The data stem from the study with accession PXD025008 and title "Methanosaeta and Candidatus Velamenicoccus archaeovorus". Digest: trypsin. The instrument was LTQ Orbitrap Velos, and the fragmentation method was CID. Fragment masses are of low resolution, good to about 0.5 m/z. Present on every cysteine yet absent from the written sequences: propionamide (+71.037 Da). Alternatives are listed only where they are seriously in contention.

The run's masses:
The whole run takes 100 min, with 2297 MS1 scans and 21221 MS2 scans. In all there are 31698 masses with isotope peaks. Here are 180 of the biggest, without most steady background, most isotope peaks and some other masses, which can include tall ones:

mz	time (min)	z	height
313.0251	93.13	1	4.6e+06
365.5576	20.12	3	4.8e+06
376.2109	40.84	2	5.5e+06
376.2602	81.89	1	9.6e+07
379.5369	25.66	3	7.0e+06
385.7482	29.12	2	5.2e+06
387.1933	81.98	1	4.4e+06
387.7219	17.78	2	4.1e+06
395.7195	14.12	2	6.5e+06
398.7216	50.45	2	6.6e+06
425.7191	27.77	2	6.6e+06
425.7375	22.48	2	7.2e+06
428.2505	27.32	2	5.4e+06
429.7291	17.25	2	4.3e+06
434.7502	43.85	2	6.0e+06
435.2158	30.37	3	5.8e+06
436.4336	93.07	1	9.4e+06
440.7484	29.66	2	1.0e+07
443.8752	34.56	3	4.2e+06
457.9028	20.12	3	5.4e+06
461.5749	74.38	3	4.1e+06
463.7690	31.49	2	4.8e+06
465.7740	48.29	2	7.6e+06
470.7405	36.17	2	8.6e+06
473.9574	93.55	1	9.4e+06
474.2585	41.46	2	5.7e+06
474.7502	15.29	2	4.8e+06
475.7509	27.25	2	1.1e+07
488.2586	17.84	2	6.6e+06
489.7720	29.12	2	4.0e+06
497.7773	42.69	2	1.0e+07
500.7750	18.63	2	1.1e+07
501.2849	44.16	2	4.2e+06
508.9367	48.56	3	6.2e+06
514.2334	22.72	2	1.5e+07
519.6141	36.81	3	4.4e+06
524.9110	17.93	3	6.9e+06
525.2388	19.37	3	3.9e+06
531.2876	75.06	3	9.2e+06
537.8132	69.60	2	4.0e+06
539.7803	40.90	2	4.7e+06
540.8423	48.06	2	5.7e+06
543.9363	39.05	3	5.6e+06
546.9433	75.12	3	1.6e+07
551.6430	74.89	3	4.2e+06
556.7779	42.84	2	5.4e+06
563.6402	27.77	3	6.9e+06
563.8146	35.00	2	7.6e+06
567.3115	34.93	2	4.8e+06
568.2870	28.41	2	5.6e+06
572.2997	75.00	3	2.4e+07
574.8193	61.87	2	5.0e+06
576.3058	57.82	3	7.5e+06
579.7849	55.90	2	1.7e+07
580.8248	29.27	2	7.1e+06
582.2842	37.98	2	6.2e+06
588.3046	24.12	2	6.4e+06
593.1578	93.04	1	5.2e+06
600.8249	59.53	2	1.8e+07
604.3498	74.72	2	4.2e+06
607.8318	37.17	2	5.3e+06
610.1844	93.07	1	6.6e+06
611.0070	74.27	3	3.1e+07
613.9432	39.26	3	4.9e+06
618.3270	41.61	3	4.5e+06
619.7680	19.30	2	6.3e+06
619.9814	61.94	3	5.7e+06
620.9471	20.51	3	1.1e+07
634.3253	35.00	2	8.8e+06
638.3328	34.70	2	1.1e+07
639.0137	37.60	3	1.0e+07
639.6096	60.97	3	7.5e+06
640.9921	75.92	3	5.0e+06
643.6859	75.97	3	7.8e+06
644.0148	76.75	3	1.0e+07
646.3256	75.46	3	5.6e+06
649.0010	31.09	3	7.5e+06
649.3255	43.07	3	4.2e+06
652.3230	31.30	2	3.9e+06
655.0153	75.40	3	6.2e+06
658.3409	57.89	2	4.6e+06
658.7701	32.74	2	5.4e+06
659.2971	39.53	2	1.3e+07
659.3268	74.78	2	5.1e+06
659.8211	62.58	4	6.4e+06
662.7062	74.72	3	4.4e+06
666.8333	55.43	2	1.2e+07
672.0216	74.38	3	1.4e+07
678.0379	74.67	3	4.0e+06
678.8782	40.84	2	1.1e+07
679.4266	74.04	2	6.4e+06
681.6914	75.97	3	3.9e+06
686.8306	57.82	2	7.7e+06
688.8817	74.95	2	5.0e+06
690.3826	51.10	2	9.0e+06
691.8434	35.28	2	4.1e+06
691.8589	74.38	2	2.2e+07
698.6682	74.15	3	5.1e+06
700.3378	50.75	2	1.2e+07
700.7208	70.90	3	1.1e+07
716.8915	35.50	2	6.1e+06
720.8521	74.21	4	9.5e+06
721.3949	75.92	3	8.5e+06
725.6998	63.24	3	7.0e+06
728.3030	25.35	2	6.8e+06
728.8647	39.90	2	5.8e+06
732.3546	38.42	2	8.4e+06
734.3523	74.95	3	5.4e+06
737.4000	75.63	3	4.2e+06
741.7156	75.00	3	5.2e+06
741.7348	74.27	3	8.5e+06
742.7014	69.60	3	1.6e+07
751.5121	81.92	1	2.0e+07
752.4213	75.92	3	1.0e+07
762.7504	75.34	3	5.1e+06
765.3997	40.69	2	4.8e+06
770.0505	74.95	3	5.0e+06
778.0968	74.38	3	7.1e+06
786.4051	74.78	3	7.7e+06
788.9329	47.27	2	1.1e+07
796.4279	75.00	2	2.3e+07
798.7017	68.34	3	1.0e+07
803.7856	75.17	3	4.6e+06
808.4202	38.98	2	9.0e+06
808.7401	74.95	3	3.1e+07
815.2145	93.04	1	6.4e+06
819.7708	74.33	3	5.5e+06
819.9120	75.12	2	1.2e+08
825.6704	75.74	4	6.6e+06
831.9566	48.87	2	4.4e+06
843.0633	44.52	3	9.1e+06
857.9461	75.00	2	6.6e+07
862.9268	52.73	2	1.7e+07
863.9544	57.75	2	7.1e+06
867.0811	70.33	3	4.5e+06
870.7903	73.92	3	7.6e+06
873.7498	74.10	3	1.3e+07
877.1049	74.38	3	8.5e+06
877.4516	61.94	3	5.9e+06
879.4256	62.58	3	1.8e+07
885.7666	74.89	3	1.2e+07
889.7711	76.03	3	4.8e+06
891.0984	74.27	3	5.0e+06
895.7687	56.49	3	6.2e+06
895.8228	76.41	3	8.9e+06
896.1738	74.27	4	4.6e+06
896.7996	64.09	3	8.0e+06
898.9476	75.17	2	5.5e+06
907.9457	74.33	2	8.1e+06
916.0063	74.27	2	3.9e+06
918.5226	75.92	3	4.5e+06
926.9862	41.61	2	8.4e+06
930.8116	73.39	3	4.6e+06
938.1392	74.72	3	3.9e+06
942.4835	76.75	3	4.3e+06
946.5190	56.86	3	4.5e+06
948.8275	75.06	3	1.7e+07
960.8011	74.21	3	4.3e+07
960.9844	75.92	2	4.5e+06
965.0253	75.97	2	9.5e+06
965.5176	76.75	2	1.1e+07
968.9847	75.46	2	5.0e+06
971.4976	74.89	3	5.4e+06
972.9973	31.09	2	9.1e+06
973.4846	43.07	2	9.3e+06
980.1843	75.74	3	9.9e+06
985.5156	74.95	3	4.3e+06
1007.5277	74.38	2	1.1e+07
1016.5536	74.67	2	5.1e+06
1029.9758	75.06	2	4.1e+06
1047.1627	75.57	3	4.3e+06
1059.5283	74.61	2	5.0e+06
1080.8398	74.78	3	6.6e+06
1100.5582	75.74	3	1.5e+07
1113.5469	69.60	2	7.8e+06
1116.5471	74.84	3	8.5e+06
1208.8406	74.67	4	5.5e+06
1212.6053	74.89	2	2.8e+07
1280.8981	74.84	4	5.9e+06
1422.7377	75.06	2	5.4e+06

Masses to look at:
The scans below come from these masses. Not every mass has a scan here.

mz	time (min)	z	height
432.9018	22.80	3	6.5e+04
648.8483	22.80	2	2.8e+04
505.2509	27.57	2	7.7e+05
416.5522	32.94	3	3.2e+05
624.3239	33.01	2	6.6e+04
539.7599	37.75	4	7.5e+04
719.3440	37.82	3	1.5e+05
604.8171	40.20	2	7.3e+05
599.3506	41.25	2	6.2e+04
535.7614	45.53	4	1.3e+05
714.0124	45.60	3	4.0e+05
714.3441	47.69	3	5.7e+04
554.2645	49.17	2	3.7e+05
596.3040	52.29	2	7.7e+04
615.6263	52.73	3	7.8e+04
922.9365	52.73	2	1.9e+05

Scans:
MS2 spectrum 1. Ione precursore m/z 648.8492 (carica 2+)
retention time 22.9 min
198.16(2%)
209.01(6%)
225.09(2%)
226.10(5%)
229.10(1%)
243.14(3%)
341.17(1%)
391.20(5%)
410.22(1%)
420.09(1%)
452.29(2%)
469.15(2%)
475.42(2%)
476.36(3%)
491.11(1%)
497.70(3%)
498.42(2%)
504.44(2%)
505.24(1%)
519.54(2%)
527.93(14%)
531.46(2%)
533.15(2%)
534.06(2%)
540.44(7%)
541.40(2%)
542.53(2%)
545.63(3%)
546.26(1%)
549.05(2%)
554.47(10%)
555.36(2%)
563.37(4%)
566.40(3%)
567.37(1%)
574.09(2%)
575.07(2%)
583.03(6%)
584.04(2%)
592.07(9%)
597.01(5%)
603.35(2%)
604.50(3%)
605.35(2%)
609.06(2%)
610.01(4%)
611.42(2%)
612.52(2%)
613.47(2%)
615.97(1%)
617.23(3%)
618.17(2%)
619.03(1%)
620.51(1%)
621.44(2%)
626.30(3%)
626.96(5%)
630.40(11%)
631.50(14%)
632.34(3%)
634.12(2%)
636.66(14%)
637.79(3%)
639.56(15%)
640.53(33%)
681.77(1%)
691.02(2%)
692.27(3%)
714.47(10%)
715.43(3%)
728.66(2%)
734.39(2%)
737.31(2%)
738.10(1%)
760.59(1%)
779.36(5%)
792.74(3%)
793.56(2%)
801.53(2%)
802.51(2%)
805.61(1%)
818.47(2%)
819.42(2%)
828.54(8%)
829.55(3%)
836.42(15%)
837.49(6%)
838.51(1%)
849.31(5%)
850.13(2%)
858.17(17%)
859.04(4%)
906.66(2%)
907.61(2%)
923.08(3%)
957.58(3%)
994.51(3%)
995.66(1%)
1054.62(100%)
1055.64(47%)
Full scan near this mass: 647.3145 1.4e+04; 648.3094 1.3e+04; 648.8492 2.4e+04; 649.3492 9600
Candidate peptides:
#1 NKPENPLISER	99%
Explained peaks: {"y_3": 391.20, "y_4": 504.44, "y_6": 714.47, "y_7": 828.54, "y_8": 957.58, "y_9": 1054.62, "y_9²⁺": 527.93, "y_10²⁺": 592.07, "b_2": 243.14, "b_8": 906.66, "b_2-H2O": 225.09, "b_2-NH3": 226.10, "prec-H2O²⁺": 639.56, "y_6 iso1": 715.43, "y_7 iso1": 829.55, "b_8 iso1": 907.61, "y_9 iso1": 1055.64}

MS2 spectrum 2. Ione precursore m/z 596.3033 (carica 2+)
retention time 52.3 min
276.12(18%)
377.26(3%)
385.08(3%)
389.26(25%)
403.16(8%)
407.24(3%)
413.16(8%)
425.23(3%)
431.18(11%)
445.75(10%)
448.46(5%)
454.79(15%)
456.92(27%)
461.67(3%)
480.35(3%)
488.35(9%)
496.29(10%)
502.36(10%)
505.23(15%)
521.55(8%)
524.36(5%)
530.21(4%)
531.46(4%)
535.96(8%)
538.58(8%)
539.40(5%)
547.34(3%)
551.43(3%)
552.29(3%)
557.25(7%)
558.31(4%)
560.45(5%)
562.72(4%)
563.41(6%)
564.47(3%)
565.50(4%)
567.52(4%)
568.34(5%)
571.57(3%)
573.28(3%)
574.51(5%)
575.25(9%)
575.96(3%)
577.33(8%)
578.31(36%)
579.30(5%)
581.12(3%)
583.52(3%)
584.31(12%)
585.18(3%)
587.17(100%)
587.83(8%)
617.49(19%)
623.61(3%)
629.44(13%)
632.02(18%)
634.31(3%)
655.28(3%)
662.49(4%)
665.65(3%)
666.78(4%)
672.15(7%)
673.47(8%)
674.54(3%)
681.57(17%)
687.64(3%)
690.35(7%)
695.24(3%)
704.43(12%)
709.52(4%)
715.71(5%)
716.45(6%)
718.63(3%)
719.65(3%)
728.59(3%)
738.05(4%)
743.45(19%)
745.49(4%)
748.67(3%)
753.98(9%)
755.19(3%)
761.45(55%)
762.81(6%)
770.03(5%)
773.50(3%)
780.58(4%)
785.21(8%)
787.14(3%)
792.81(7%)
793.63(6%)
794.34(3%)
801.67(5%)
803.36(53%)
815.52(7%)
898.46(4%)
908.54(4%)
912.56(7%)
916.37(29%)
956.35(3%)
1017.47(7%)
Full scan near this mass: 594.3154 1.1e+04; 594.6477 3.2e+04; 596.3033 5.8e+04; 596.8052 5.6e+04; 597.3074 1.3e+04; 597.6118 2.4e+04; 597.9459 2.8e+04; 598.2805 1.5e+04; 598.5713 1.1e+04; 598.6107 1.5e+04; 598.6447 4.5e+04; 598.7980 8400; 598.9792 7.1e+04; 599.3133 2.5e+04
Candidate peptides:
#1 (pyro)-QATFGSDIITR	99%
Explained peaks: {"y_2": 276.12, "y_3": 389.26, "y_4": 502.36, "y_5": 617.49, "y_6": 704.43, "y_7": 761.45, "y_8": 908.54, "y_8²⁺": 454.79, "y_9²⁺": 505.23, "b_4": 431.18, "b_5": 488.35, "b_6": 575.25, "b_7": 690.35, "b_8": 803.36, "b_9": 916.37, "b_10": 1017.47, "y_7-H2O": 743.45, "y_8-H2O²⁺": 445.75, "y_9-H2O²⁺": 496.29, "b_4-H2O": 413.16, "b_6-H2O": 557.25, "b_9-H2O": 898.46, "a_4": 403.16, "prec-H2O²⁺": 587.17}

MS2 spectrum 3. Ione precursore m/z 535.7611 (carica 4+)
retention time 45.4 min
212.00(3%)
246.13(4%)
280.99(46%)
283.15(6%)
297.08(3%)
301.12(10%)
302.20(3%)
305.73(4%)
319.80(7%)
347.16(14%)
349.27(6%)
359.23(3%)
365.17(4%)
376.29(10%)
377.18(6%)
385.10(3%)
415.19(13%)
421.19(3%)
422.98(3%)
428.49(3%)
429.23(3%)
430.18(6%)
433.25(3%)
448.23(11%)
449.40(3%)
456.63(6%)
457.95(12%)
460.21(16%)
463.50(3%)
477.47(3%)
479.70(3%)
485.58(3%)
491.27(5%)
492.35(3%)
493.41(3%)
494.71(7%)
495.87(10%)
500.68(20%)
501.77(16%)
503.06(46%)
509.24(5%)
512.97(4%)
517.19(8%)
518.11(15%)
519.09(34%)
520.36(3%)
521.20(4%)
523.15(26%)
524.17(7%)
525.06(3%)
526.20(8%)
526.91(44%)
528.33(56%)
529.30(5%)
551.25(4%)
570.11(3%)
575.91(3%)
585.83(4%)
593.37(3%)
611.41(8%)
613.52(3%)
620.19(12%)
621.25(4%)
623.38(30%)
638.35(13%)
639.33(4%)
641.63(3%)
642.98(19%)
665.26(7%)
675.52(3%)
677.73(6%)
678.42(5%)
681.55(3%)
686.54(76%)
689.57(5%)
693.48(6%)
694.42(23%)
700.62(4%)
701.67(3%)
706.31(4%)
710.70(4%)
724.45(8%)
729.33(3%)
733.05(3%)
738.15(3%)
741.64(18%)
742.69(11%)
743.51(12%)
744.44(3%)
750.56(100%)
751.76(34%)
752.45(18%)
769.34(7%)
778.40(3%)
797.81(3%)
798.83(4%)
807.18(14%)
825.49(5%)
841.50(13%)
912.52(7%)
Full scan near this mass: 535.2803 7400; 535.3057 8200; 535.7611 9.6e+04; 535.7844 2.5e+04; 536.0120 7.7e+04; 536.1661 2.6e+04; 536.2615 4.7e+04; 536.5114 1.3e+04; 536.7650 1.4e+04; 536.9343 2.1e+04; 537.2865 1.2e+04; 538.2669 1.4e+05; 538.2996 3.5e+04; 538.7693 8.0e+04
Candidate peptides:
#1 HLNWSMSDDKGNNLLNPGK	99%
Explained peaks: {"y_3": 301.12, "y_4": 415.19, "y_5": 528.33, "y_12²⁺": 642.98, "y_13²⁺": 686.54, "y_13³⁺": 457.95, "b_3": 365.17, "b_4": 551.25, "b_5": 638.35, "b_6": 769.34, "b_13²⁺": 750.56, "b_13³⁺": 500.68, "b_14²⁺": 807.18, "y_6-H2O": 623.38, "b_3-H2O": 347.16, "b_5-H2O": 620.19, "y_5 iso1": 529.30, "b_5 iso1": 639.33}

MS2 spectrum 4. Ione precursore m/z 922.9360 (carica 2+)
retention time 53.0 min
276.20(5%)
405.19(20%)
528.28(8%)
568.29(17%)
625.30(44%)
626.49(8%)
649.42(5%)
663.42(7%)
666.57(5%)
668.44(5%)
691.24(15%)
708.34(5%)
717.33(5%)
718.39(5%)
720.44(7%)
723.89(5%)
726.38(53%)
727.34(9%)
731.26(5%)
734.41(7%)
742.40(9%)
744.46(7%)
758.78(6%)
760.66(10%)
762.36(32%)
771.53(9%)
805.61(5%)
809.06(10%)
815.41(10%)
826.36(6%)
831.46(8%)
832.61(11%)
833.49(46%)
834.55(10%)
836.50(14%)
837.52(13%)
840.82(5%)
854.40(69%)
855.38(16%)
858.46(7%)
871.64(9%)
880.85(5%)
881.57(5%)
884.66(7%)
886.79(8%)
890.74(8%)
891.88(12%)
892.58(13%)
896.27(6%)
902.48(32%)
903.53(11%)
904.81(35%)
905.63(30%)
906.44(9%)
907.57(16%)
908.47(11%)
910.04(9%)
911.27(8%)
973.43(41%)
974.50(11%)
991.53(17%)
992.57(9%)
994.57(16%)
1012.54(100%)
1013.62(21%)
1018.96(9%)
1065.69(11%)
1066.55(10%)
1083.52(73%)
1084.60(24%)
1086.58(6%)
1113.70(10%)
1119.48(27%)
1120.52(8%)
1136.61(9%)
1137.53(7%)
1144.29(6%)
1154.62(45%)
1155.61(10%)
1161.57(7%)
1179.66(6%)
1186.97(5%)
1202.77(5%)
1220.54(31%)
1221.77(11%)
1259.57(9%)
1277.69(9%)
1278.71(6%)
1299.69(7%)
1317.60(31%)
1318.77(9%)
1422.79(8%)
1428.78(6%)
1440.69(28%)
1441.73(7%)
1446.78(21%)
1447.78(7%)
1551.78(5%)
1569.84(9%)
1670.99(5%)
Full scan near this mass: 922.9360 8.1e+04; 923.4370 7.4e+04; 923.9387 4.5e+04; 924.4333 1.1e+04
Candidate peptides:
#1 DGIIEYAASAQTGYETR	99%
Explained peaks: {"y_2": 276.20, "y_3": 405.19, "y_4": 568.29, "y_5": 625.30, "y_6": 726.38, "y_7": 854.40, "y_9": 1012.54, "y_10": 1083.52, "y_11": 1154.62, "y_12": 1317.60, "y_13": 1446.78, "y_13²⁺": 723.89, "b_5": 528.28, "b_6": 691.24, "b_7": 762.36, "b_8": 833.49, "b_10": 991.53, "b_11": 1119.48, "b_12": 1220.54, "b_13": 1277.69, "b_14": 1440.69, "b_15": 1569.84, "y_6-H2O": 708.34, "y_9-H2O": 994.57, "y_11-H2O": 1136.61, "y_12-H2O": 1299.69, "y_13-H2O": 1428.78, "y_14-H2O²⁺": 771.53, "b_7-H2O": 744.46, "b_8-H2O": 815.41, "b_9-H2O": 902.48, "b_10-H2O": 973.43, "b_13-H2O": 1259.57, "b_15-H2O": 1551.78, "a_6": 663.42, "a_7": 734.41, "y_5 iso1": 626.49, "y_6 iso1": 727.34, "b_8 iso1": 834.55, "y_7 iso1": 855.38, "b_9-H2O iso1": 903.53, "b_10-H2O iso1": 974.50, "b_10 iso1": 992.57, "y_9 iso1": 1013.62, "y_10 iso1": 1084.60, "b_11 iso1": 1120.52, "y_11 iso1": 1155.61, "b_13 iso1": 1278.71, "y_12 iso1": 1318.77, "b_14 iso1": 1441.73, "y_13 iso1": 1447.78}

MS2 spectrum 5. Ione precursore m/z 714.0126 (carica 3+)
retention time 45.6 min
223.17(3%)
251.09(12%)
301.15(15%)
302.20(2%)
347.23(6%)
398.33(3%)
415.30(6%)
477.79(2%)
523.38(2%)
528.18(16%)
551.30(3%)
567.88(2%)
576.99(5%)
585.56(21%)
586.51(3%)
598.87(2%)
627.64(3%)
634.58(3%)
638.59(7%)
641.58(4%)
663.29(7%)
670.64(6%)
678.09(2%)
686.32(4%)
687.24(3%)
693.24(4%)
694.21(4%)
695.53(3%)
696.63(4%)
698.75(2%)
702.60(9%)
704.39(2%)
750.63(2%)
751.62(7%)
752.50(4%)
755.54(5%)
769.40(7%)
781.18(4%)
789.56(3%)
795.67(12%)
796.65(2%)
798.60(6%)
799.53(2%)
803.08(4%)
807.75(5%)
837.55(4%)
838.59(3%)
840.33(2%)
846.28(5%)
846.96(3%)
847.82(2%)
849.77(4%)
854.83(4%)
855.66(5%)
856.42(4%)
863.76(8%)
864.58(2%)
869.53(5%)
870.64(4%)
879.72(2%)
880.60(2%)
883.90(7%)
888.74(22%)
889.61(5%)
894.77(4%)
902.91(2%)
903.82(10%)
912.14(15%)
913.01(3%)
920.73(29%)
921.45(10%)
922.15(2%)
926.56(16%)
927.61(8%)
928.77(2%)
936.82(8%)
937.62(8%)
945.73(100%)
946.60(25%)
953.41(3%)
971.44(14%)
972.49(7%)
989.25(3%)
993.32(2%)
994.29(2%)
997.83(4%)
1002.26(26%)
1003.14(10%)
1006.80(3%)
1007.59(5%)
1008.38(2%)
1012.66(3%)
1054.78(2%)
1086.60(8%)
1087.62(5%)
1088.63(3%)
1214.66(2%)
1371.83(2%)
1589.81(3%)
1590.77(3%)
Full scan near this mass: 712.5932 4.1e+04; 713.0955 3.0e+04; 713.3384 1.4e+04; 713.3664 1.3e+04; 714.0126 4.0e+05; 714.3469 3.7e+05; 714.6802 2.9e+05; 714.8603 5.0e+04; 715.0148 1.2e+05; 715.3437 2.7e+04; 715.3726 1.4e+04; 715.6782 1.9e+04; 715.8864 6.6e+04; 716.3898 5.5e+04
Same neutral mass as scan 3, in a different charge state and at about the same time. Shared peaks include scan 3's b_4, b_6, y_3, y_4 and y_13²⁺.
Candidate peptides:
#1 HLNWSMSDDKGNNLLNPGK	99%
Explained peaks: {"y_3": 301.15, "y_4": 415.30, "y_7": 755.54, "y_8": 869.53, "y_9": 926.56, "y_11²⁺": 585.56, "y_13": 1371.83, "y_13²⁺": 686.32, "y_15": 1589.81, "y_15²⁺": 795.67, "y_16²⁺": 888.74, "y_17²⁺": 945.73, "y_18²⁺": 1002.26, "b_2": 251.09, "b_4": 551.30, "b_6": 769.40, "b_8": 971.44, "b_9": 1086.60, "b_10": 1214.66, "b_15²⁺": 863.76, "b_16²⁺": 920.73, "b_3-H2O": 347.23, "b_8-H2O": 953.41, "a_2": 223.17, "y_5 or y_10²⁺": 528.18, "y_17-H2O²⁺ or y_17-NH3²⁺": 936.82, "y_8 iso1": 870.64, "y_9 iso1": 927.61, "b_8 iso1": 972.49, "b_9 iso1": 1087.62}

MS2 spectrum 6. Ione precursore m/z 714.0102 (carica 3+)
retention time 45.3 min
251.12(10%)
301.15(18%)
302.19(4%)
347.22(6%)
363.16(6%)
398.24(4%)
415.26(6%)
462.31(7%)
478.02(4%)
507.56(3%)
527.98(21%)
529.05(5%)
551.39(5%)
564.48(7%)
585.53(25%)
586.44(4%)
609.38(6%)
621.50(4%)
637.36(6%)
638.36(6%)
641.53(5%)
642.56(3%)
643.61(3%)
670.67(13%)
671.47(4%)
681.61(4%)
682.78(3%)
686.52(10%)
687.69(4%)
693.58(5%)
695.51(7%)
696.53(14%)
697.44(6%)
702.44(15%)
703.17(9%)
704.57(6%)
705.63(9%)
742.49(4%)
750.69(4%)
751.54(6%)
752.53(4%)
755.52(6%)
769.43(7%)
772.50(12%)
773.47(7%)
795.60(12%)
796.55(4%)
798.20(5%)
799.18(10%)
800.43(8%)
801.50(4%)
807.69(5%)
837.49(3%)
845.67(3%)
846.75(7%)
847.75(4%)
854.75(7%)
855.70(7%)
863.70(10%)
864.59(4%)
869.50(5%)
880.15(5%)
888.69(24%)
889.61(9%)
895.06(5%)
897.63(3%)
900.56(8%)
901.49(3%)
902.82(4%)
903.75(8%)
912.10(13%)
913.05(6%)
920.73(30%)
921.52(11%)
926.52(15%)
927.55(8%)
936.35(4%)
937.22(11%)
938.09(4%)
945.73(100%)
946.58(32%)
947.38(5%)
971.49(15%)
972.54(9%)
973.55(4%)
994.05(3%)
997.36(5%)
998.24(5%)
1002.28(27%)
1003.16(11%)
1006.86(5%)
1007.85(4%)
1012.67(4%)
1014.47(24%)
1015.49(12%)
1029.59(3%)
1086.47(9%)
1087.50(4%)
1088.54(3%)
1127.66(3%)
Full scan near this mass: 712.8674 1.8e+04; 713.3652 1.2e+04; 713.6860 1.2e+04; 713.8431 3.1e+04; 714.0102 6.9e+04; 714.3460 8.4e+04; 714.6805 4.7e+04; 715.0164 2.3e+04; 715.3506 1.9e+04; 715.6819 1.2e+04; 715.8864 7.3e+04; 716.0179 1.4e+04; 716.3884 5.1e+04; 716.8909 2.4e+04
The same neutral mass as scan 3, in a different charge state and at about the same time. Shared peaks include that scan's y_3, y_4 and y_13²⁺.
Candidate peptides:
#1 HLNWSMSDDKGNNLLNPGK	99%
Explained peaks: {"y_3": 301.15, "y_4": 415.26, "y_8": 869.50, "y_9": 926.52, "y_10²⁺": 527.98, "y_11²⁺": 585.53, "y_13²⁺": 686.52, "y_15²⁺": 795.60, "y_16²⁺": 888.69, "y_17²⁺": 945.73, "y_18²⁺": 1002.28, "b_2": 251.12, "b_8": 971.49, "b_9": 1086.47, "b_15²⁺": 863.70, "b_16²⁺": 920.73, "y_9 iso1": 927.55, "b_8 iso1": 972.54, "b_9 iso1": 1087.50}

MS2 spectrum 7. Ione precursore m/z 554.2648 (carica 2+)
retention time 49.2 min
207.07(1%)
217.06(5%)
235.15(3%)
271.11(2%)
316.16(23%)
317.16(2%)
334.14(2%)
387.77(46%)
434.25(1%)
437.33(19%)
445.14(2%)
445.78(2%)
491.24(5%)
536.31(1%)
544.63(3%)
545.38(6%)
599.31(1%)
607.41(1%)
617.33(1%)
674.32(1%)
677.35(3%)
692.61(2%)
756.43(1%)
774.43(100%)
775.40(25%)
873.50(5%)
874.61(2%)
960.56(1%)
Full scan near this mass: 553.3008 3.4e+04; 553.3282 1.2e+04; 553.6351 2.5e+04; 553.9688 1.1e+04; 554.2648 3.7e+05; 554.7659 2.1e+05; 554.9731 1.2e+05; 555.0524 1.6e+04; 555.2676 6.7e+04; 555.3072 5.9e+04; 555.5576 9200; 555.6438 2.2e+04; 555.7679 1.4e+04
Candidate peptides:
#1 FSVPWGSGDR	99%
Explained peaks: {"y_4": 434.25, "y_5": 491.24, "y_6": 677.35, "y_7": 774.43, "y_7²⁺": 387.77, "y_8": 873.50, "y_8²⁺": 437.33, "b_2": 235.15, "b_3": 334.14, "b_5": 617.33, "y_7-H2O": 756.43, "b_2-H2O": 217.06, "b_3-H2O": 316.16, "b_5-H2O": 599.31, "prec-H2O²⁺": 545.38, "y_7 iso1": 775.40, "y_8 iso1": 874.61}

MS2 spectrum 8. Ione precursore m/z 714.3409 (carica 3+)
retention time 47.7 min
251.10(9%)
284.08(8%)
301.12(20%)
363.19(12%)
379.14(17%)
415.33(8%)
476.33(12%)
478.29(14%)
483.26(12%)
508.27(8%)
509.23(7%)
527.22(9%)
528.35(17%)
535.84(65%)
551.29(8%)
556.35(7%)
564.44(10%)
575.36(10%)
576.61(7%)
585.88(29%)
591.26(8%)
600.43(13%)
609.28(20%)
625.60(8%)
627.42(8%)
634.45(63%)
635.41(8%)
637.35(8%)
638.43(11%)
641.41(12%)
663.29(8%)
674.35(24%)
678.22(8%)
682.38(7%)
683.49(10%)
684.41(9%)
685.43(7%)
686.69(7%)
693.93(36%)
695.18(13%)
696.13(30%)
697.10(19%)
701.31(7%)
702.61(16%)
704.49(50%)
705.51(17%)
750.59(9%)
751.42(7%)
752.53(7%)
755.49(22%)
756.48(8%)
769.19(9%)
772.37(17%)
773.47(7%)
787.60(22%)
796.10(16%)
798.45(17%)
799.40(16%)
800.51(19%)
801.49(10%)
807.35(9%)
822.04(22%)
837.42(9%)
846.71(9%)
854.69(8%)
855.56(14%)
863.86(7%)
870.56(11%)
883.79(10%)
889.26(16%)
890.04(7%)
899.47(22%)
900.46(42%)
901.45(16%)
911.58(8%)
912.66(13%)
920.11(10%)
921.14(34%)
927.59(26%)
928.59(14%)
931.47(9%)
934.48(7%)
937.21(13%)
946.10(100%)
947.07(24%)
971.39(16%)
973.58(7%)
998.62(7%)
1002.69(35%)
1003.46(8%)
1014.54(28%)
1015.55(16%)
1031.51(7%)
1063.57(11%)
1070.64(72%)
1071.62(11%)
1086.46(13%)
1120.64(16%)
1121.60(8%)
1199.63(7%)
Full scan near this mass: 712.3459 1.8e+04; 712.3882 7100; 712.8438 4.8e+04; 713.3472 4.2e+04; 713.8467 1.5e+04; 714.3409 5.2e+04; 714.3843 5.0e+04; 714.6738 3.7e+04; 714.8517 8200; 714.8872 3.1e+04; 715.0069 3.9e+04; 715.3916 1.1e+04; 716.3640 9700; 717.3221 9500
Against scan 5, this peptide measures about 0.98 Da heavier. Recurring here: that scan's b_16²⁺, y_3, y_4, y_7, y_11²⁺, y_15²⁺, y_17²⁺ and y_18²⁺.
Candidate peptides:
#1 HLNWSMSDDKGN(deam)NLLNPGK	90%
#2 HLNWSMSDDKGNN(deam)LLNPGK	5%
Positional isomers that this scan does not fully resolve.
Explained peaks (top candidate): {"y_3": 301.12, "y_4": 415.33, "y_6": 641.41, "y_7": 755.49, "y_8": 870.56, "y_9": 927.59, "y_11²⁺": 585.88, "y_15²⁺": 796.10, "y_16²⁺": 889.26, "y_17²⁺": 946.10, "y_18²⁺": 1002.69, "b_2": 251.10, "b_4": 551.29, "b_5": 638.43, "b_8": 971.39, "b_9": 1086.46, "b_12²⁺": 693.93, "b_14²⁺": 807.35, "b_15²⁺": 863.86, "b_16²⁺": 921.14, "y_12-H2O²⁺": 634.45, "y_5 or y_10²⁺": 528.35, "y_7 iso1": 756.48, "y_9 iso1": 928.59}

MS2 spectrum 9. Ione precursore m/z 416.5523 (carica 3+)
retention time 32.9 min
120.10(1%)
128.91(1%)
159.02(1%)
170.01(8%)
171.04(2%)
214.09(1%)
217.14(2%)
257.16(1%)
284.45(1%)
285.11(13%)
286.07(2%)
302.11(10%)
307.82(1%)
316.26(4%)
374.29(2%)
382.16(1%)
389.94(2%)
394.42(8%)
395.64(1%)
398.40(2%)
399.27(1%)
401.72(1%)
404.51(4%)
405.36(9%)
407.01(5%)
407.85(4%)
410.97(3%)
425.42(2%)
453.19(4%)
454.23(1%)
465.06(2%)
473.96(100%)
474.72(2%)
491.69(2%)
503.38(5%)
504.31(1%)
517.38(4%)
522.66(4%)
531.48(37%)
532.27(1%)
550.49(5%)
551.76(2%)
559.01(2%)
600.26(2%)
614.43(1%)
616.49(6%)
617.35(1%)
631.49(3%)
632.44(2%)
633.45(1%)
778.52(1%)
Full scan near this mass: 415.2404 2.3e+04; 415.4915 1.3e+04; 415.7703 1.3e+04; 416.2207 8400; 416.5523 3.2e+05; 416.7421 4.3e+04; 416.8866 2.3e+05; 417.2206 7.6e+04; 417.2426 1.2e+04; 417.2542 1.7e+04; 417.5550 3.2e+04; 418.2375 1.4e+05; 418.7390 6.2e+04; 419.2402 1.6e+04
Candidate peptides:
#1 WDPAFQEVKK	99%
Explained peaks: {"y_4": 503.38, "y_5": 631.49, "y_6²⁺": 389.94, "y_7²⁺": 425.42, "y_8²⁺": 473.96, "y_9²⁺": 531.48, "b_2": 302.11, "b_2-NH3": 285.11, "y_4 iso1": 504.31}

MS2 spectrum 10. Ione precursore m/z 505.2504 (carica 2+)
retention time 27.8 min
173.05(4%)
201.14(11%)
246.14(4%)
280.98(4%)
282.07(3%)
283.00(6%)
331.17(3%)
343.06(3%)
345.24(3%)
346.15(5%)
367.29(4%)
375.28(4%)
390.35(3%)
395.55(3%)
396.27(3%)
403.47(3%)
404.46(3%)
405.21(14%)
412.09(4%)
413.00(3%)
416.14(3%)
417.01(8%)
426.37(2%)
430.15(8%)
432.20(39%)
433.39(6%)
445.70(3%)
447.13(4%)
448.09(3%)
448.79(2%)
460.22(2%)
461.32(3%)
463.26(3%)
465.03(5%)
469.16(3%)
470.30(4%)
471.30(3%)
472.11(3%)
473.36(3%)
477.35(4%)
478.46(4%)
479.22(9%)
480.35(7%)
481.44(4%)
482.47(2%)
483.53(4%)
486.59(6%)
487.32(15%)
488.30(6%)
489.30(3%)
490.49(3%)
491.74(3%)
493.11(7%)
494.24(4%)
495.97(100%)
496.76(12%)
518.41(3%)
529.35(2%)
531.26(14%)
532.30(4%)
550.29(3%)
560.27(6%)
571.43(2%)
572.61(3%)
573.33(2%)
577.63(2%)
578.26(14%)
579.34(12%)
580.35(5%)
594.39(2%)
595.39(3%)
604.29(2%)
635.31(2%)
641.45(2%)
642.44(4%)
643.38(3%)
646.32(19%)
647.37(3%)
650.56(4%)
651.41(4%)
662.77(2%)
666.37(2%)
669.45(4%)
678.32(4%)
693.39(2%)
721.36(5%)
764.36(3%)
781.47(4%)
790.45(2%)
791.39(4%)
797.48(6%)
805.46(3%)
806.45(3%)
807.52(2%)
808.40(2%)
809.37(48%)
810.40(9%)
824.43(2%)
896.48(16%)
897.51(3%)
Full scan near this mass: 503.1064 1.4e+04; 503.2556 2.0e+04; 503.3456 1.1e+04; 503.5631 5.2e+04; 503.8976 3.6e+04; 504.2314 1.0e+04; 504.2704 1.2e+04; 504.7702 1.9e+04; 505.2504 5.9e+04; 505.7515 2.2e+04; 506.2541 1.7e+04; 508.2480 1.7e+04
Candidate peptides:
#1 ISYDVGEAR	99%
Explained peaks: {"y_2": 246.14, "y_3": 375.28, "y_4": 432.20, "y_5": 531.26, "y_6": 646.32, "y_7": 809.37, "y_7²⁺": 405.21, "y_8": 896.48, "b_2": 201.14, "b_4": 479.22, "b_5": 578.26, "b_6": 635.31, "b_7": 764.36, "y_7-H2O": 791.39, "b_3-H2O": 346.15, "b_5-H2O": 560.27, "prec-H2O²⁺": 495.97, "y_4 iso1": 433.39, "y_5 iso1": 532.30, "y_6 iso1": 647.37, "y_7 iso1": 810.40, "y_8 iso1": 897.51}

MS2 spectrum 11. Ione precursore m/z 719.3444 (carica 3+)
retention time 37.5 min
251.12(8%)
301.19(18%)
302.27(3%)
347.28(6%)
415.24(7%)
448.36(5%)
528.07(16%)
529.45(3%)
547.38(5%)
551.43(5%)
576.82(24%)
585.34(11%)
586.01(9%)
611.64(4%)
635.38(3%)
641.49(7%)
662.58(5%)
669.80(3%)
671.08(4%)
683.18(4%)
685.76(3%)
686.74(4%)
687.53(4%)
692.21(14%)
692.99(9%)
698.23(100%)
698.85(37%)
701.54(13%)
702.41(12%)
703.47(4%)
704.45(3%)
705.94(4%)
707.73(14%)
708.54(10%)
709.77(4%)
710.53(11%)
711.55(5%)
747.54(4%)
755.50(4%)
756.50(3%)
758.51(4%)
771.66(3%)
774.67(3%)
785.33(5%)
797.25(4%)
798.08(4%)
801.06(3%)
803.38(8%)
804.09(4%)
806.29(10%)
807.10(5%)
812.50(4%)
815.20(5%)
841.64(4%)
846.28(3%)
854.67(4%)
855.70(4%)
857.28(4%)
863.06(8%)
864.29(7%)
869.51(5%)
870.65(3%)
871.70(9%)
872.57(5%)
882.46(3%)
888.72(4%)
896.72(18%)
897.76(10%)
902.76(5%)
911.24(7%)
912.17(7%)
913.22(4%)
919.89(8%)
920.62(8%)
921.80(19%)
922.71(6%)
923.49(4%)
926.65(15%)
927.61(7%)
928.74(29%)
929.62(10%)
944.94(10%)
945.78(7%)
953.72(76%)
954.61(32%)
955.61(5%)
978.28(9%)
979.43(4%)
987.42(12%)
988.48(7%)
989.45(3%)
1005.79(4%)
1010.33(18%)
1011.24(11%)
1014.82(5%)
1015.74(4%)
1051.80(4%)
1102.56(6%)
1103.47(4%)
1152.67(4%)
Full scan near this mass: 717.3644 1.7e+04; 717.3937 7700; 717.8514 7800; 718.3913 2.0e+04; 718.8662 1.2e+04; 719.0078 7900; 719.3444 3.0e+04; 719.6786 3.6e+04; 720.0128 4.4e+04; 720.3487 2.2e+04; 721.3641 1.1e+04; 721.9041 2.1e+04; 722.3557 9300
Compared with scan 5, the neutral mass is about 16.00 Da heavier. The peaks in common include that scan's b_2, y_3, y_4, y_7, y_8, y_9 and y_11²⁺. Moved by the same mass, divided by the ion's charge: scan 5's b_6 to 785.33, b_8 to 987.42, b_9 to 1102.56, b_15²⁺ to 871.70, b_16²⁺ to 928.74.
Candidate peptides:
#1 HLNWSM(ox)SDDKGNNLLNPGK	99%
Explained peaks: {"y_3": 301.19, "y_4": 415.24, "y_6": 641.49, "y_7": 755.50, "y_8": 869.51, "y_9": 926.65, "y_10²⁺": 528.07, "y_11²⁺": 585.34, "y_16²⁺": 896.72, "y_17²⁺": 953.72, "y_18²⁺": 1010.33, "b_2": 251.12, "b_6": 785.33, "b_8": 987.42, "b_9": 1102.56, "b_12²⁺": 701.54, "b_15²⁺": 871.70, "b_16²⁺": 928.74, "b_12-H2O²⁺": 692.21, "y_8 iso1": 870.65, "y_9 iso1": 927.61, "b_8 iso1": 988.48, "b_9 iso1": 1103.47}

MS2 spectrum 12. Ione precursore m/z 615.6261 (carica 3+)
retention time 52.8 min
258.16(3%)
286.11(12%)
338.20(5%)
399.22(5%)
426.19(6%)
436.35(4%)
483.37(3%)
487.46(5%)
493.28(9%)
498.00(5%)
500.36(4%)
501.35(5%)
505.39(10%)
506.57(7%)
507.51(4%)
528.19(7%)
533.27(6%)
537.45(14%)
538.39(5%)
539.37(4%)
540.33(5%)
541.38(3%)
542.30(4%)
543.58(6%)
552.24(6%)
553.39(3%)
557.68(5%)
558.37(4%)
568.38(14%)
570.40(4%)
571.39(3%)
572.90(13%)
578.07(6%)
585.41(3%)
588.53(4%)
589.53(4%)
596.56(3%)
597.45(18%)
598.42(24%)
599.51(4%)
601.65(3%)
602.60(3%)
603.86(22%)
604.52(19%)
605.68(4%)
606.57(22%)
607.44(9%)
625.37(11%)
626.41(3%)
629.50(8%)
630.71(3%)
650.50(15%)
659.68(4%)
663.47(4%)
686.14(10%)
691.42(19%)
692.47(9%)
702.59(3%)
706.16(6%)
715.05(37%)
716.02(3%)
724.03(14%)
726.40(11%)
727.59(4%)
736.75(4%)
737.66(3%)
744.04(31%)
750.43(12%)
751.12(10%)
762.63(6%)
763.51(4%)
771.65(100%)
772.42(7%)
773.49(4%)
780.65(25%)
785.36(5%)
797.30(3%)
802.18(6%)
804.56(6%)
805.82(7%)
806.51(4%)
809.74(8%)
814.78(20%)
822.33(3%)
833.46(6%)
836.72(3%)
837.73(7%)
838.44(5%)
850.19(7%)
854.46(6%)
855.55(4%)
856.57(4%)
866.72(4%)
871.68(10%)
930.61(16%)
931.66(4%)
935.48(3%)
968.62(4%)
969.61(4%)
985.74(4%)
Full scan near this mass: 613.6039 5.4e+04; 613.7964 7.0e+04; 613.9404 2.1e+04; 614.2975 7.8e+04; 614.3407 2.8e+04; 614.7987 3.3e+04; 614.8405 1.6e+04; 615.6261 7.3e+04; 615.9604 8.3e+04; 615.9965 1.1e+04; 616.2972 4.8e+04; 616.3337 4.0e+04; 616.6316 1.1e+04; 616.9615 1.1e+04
The same neutral mass as scan 4, at another charge and at about the same time. Shared peaks include scan 4's b_6, b_8, y_4, y_5, y_6, y_7 and y_13²⁺.
Candidate peptides:
#1 DGIIEYAASAQTGYETR	99%
Explained peaks: {"y_4": 568.38, "y_5": 625.37, "y_6": 726.40, "y_7": 854.46, "y_13²⁺": 724.03, "y_14²⁺": 780.65, "b_3": 286.11, "b_4": 399.22, "b_6": 691.42, "b_8": 833.46, "y_12-H2O²⁺": 650.50, "y_13-H2O²⁺": 715.05, "y_14-H2O²⁺": 771.65, "y_5 iso1": 626.41, "b_6 iso1": 692.47, "y_6 iso1": 727.59, "y_7 iso1": 855.55}

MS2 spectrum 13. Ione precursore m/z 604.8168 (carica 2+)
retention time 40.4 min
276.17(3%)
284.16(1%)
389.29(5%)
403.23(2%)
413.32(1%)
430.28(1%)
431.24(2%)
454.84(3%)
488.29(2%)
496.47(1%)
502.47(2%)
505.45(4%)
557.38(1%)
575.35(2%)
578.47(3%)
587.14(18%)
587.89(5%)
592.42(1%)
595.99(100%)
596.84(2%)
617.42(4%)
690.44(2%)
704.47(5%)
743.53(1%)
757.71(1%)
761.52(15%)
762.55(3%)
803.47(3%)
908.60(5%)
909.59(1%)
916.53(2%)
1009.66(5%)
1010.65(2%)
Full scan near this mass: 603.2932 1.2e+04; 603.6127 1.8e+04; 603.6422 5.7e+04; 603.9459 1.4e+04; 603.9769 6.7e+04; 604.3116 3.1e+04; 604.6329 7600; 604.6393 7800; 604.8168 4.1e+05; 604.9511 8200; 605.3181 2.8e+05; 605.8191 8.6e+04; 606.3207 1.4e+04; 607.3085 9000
Relative to scan 2, this peptide measures about 17.03 Da heavier. Shared peaks include that scan's y_2, y_3, y_4, y_5, y_6, y_7, y_8 and y_8²⁺.
Candidate peptides:
#1 QATFGSDIITR	99%
Explained peaks: {"y_2": 276.17, "y_3": 389.29, "y_4": 502.47, "y_5": 617.42, "y_6": 704.47, "y_7": 761.52, "y_8": 908.60, "y_8²⁺": 454.84, "y_9": 1009.66, "b_8-NH3": 803.47, "prec-H2O²⁺": 595.99, "y_7 iso1": 762.55, "y_8 iso1": 909.59, "y_9 iso1": 1010.65}

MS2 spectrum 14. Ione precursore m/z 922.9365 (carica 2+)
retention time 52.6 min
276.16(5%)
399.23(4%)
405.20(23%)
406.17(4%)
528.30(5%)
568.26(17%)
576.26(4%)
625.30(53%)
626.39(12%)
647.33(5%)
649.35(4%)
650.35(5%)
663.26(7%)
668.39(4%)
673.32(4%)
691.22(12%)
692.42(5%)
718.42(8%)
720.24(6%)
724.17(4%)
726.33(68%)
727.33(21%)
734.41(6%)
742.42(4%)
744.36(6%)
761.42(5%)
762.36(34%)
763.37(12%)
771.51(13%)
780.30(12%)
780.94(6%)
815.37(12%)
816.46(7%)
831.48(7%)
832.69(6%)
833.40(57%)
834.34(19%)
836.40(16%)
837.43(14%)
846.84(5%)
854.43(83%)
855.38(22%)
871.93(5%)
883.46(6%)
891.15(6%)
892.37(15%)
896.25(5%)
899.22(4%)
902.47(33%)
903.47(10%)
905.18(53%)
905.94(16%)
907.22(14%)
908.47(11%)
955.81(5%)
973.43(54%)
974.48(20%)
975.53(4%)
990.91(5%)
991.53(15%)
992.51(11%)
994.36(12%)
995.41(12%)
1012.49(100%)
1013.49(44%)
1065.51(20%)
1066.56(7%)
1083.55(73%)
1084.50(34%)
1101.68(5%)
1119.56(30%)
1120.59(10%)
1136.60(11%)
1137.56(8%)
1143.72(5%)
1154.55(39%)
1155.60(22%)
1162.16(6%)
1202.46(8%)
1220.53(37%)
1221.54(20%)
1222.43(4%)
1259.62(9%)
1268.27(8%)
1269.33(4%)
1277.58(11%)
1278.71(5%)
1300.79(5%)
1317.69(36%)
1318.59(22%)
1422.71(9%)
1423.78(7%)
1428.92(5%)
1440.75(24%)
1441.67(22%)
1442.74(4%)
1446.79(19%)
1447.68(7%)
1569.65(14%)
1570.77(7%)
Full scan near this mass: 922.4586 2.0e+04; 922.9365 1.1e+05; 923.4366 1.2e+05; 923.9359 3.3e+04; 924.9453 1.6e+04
Same precursor as scan 4 and at about the same time. The peaks in common include scan 4's y_5, y_6, y_7, y_9, y_10, y_11, y_12 and y_13.
Candidate peptides:
#1 DGIIEYAASAQTGYETR	99%
Explained peaks: {"y_2": 276.16, "y_3": 405.20, "y_4": 568.26, "y_5": 625.30, "y_6": 726.33, "y_7": 854.43, "y_9": 1012.49, "y_10": 1083.55, "y_11": 1154.55, "y_12": 1317.69, "y_13": 1446.79, "y_14²⁺": 780.30, "b_4": 399.23, "b_5": 528.30, "b_6": 691.22, "b_7": 762.36, "b_8": 833.40, "b_10": 991.53, "b_11": 1119.56, "b_12": 1220.53, "b_13": 1277.58, "b_14": 1440.75, "b_15": 1569.65, "y_7-H2O": 836.40, "y_10-H2O": 1065.51, "y_11-H2O": 1136.60, "y_14-H2O²⁺": 771.51, "b_6-H2O": 673.32, "b_7-H2O": 744.36, "b_8-H2O": 815.37, "b_9-H2O": 902.47, "b_10-H2O": 973.43, "b_13-H2O": 1259.62, "b_14-H2O": 1422.71, "a_6": 663.26, "a_7": 734.41, "y_3 iso1": 406.17, "y_5 iso1": 626.39, "y_6 iso1": 727.33, "b_7 iso1": 763.37, "b_8-H2O iso1": 816.46, "b_8 iso1": 834.34, "y_7 iso1": 855.38, "b_9-H2O iso1": 903.47, "b_10-H2O iso1": 974.48, "b_10 iso1": 992.51, "y_9 iso1": 1013.49, "y_10 iso1": 1084.50, "b_11 iso1": 1120.59, "y_11 iso1": 1155.60, "b_12 iso1": 1221.54, "b_13 iso1": 1278.71, "y_12 iso1": 1318.59, "b_14 iso1": 1441.67, "y_13 iso1": 1447.68, "b_15 iso1": 1570.77}

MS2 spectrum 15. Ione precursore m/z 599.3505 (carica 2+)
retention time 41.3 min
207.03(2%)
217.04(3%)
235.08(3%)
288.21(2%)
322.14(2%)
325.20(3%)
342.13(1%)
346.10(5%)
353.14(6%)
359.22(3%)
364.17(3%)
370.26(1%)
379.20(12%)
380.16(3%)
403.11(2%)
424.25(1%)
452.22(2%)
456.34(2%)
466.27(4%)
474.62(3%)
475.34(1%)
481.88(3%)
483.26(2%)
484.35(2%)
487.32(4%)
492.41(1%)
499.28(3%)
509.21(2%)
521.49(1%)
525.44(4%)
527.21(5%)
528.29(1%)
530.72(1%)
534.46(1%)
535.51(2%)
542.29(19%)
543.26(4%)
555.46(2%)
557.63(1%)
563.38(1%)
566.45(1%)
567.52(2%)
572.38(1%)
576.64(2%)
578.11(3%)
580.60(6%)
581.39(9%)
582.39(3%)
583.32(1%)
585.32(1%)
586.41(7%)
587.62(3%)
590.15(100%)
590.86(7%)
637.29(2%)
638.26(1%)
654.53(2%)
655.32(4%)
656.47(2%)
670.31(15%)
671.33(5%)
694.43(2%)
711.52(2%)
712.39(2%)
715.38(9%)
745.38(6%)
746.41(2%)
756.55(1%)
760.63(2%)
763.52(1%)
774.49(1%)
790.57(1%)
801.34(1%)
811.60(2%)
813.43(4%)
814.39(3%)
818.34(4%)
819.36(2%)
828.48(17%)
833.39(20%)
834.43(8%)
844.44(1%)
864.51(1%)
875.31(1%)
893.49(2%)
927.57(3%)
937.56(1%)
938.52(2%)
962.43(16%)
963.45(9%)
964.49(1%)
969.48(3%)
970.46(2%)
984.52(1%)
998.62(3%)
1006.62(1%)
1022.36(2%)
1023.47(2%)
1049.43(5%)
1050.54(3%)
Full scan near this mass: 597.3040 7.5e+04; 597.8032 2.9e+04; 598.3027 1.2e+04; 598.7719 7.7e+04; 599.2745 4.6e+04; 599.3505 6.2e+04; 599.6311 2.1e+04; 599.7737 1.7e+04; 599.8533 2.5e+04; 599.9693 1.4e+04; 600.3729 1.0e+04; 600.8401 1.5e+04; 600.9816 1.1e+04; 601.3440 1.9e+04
Candidate peptides:
#1 QAAVLEVQALR	99%
Explained peaks: {"y_3": 359.22, "y_4": 487.32, "y_5": 586.41, "y_6": 715.38, "y_7": 828.48, "y_8": 927.57, "y_9": 998.62, "b_7": 711.52, "b_4-NH3": 353.14, "b_5-NH3": 466.27, "b_7-NH3": 694.43, "prec-H2O²⁺": 590.15}

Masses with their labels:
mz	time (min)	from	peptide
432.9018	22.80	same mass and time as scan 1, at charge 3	NKPENPLISER
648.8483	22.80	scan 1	NKPENPLISER
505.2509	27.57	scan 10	ISYDVGEAR
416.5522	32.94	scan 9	WDPAFQEVKK
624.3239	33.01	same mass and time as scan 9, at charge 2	WDPAFQEVKK
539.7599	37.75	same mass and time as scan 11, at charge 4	HLNWSM(ox)SDDKGNNLLNPGK
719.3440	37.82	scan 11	HLNWSM(ox)SDDKGNNLLNPGK
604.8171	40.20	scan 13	QATFGSDIITR
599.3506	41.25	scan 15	QAAVLEVQALR
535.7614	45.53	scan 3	HLNWSMSDDKGNNLLNPGK
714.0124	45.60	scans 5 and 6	HLNWSMSDDKGNNLLNPGK
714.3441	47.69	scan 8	HLNWSMSDDKGN(deam)NLLNPGK (site uncertain)
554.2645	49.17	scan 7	FSVPWGSGDR
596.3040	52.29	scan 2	(pyro)-QATFGSDIITR
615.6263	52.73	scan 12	DGIIEYAASAQTGYETR
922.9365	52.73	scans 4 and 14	DGIIEYAASAQTGYETR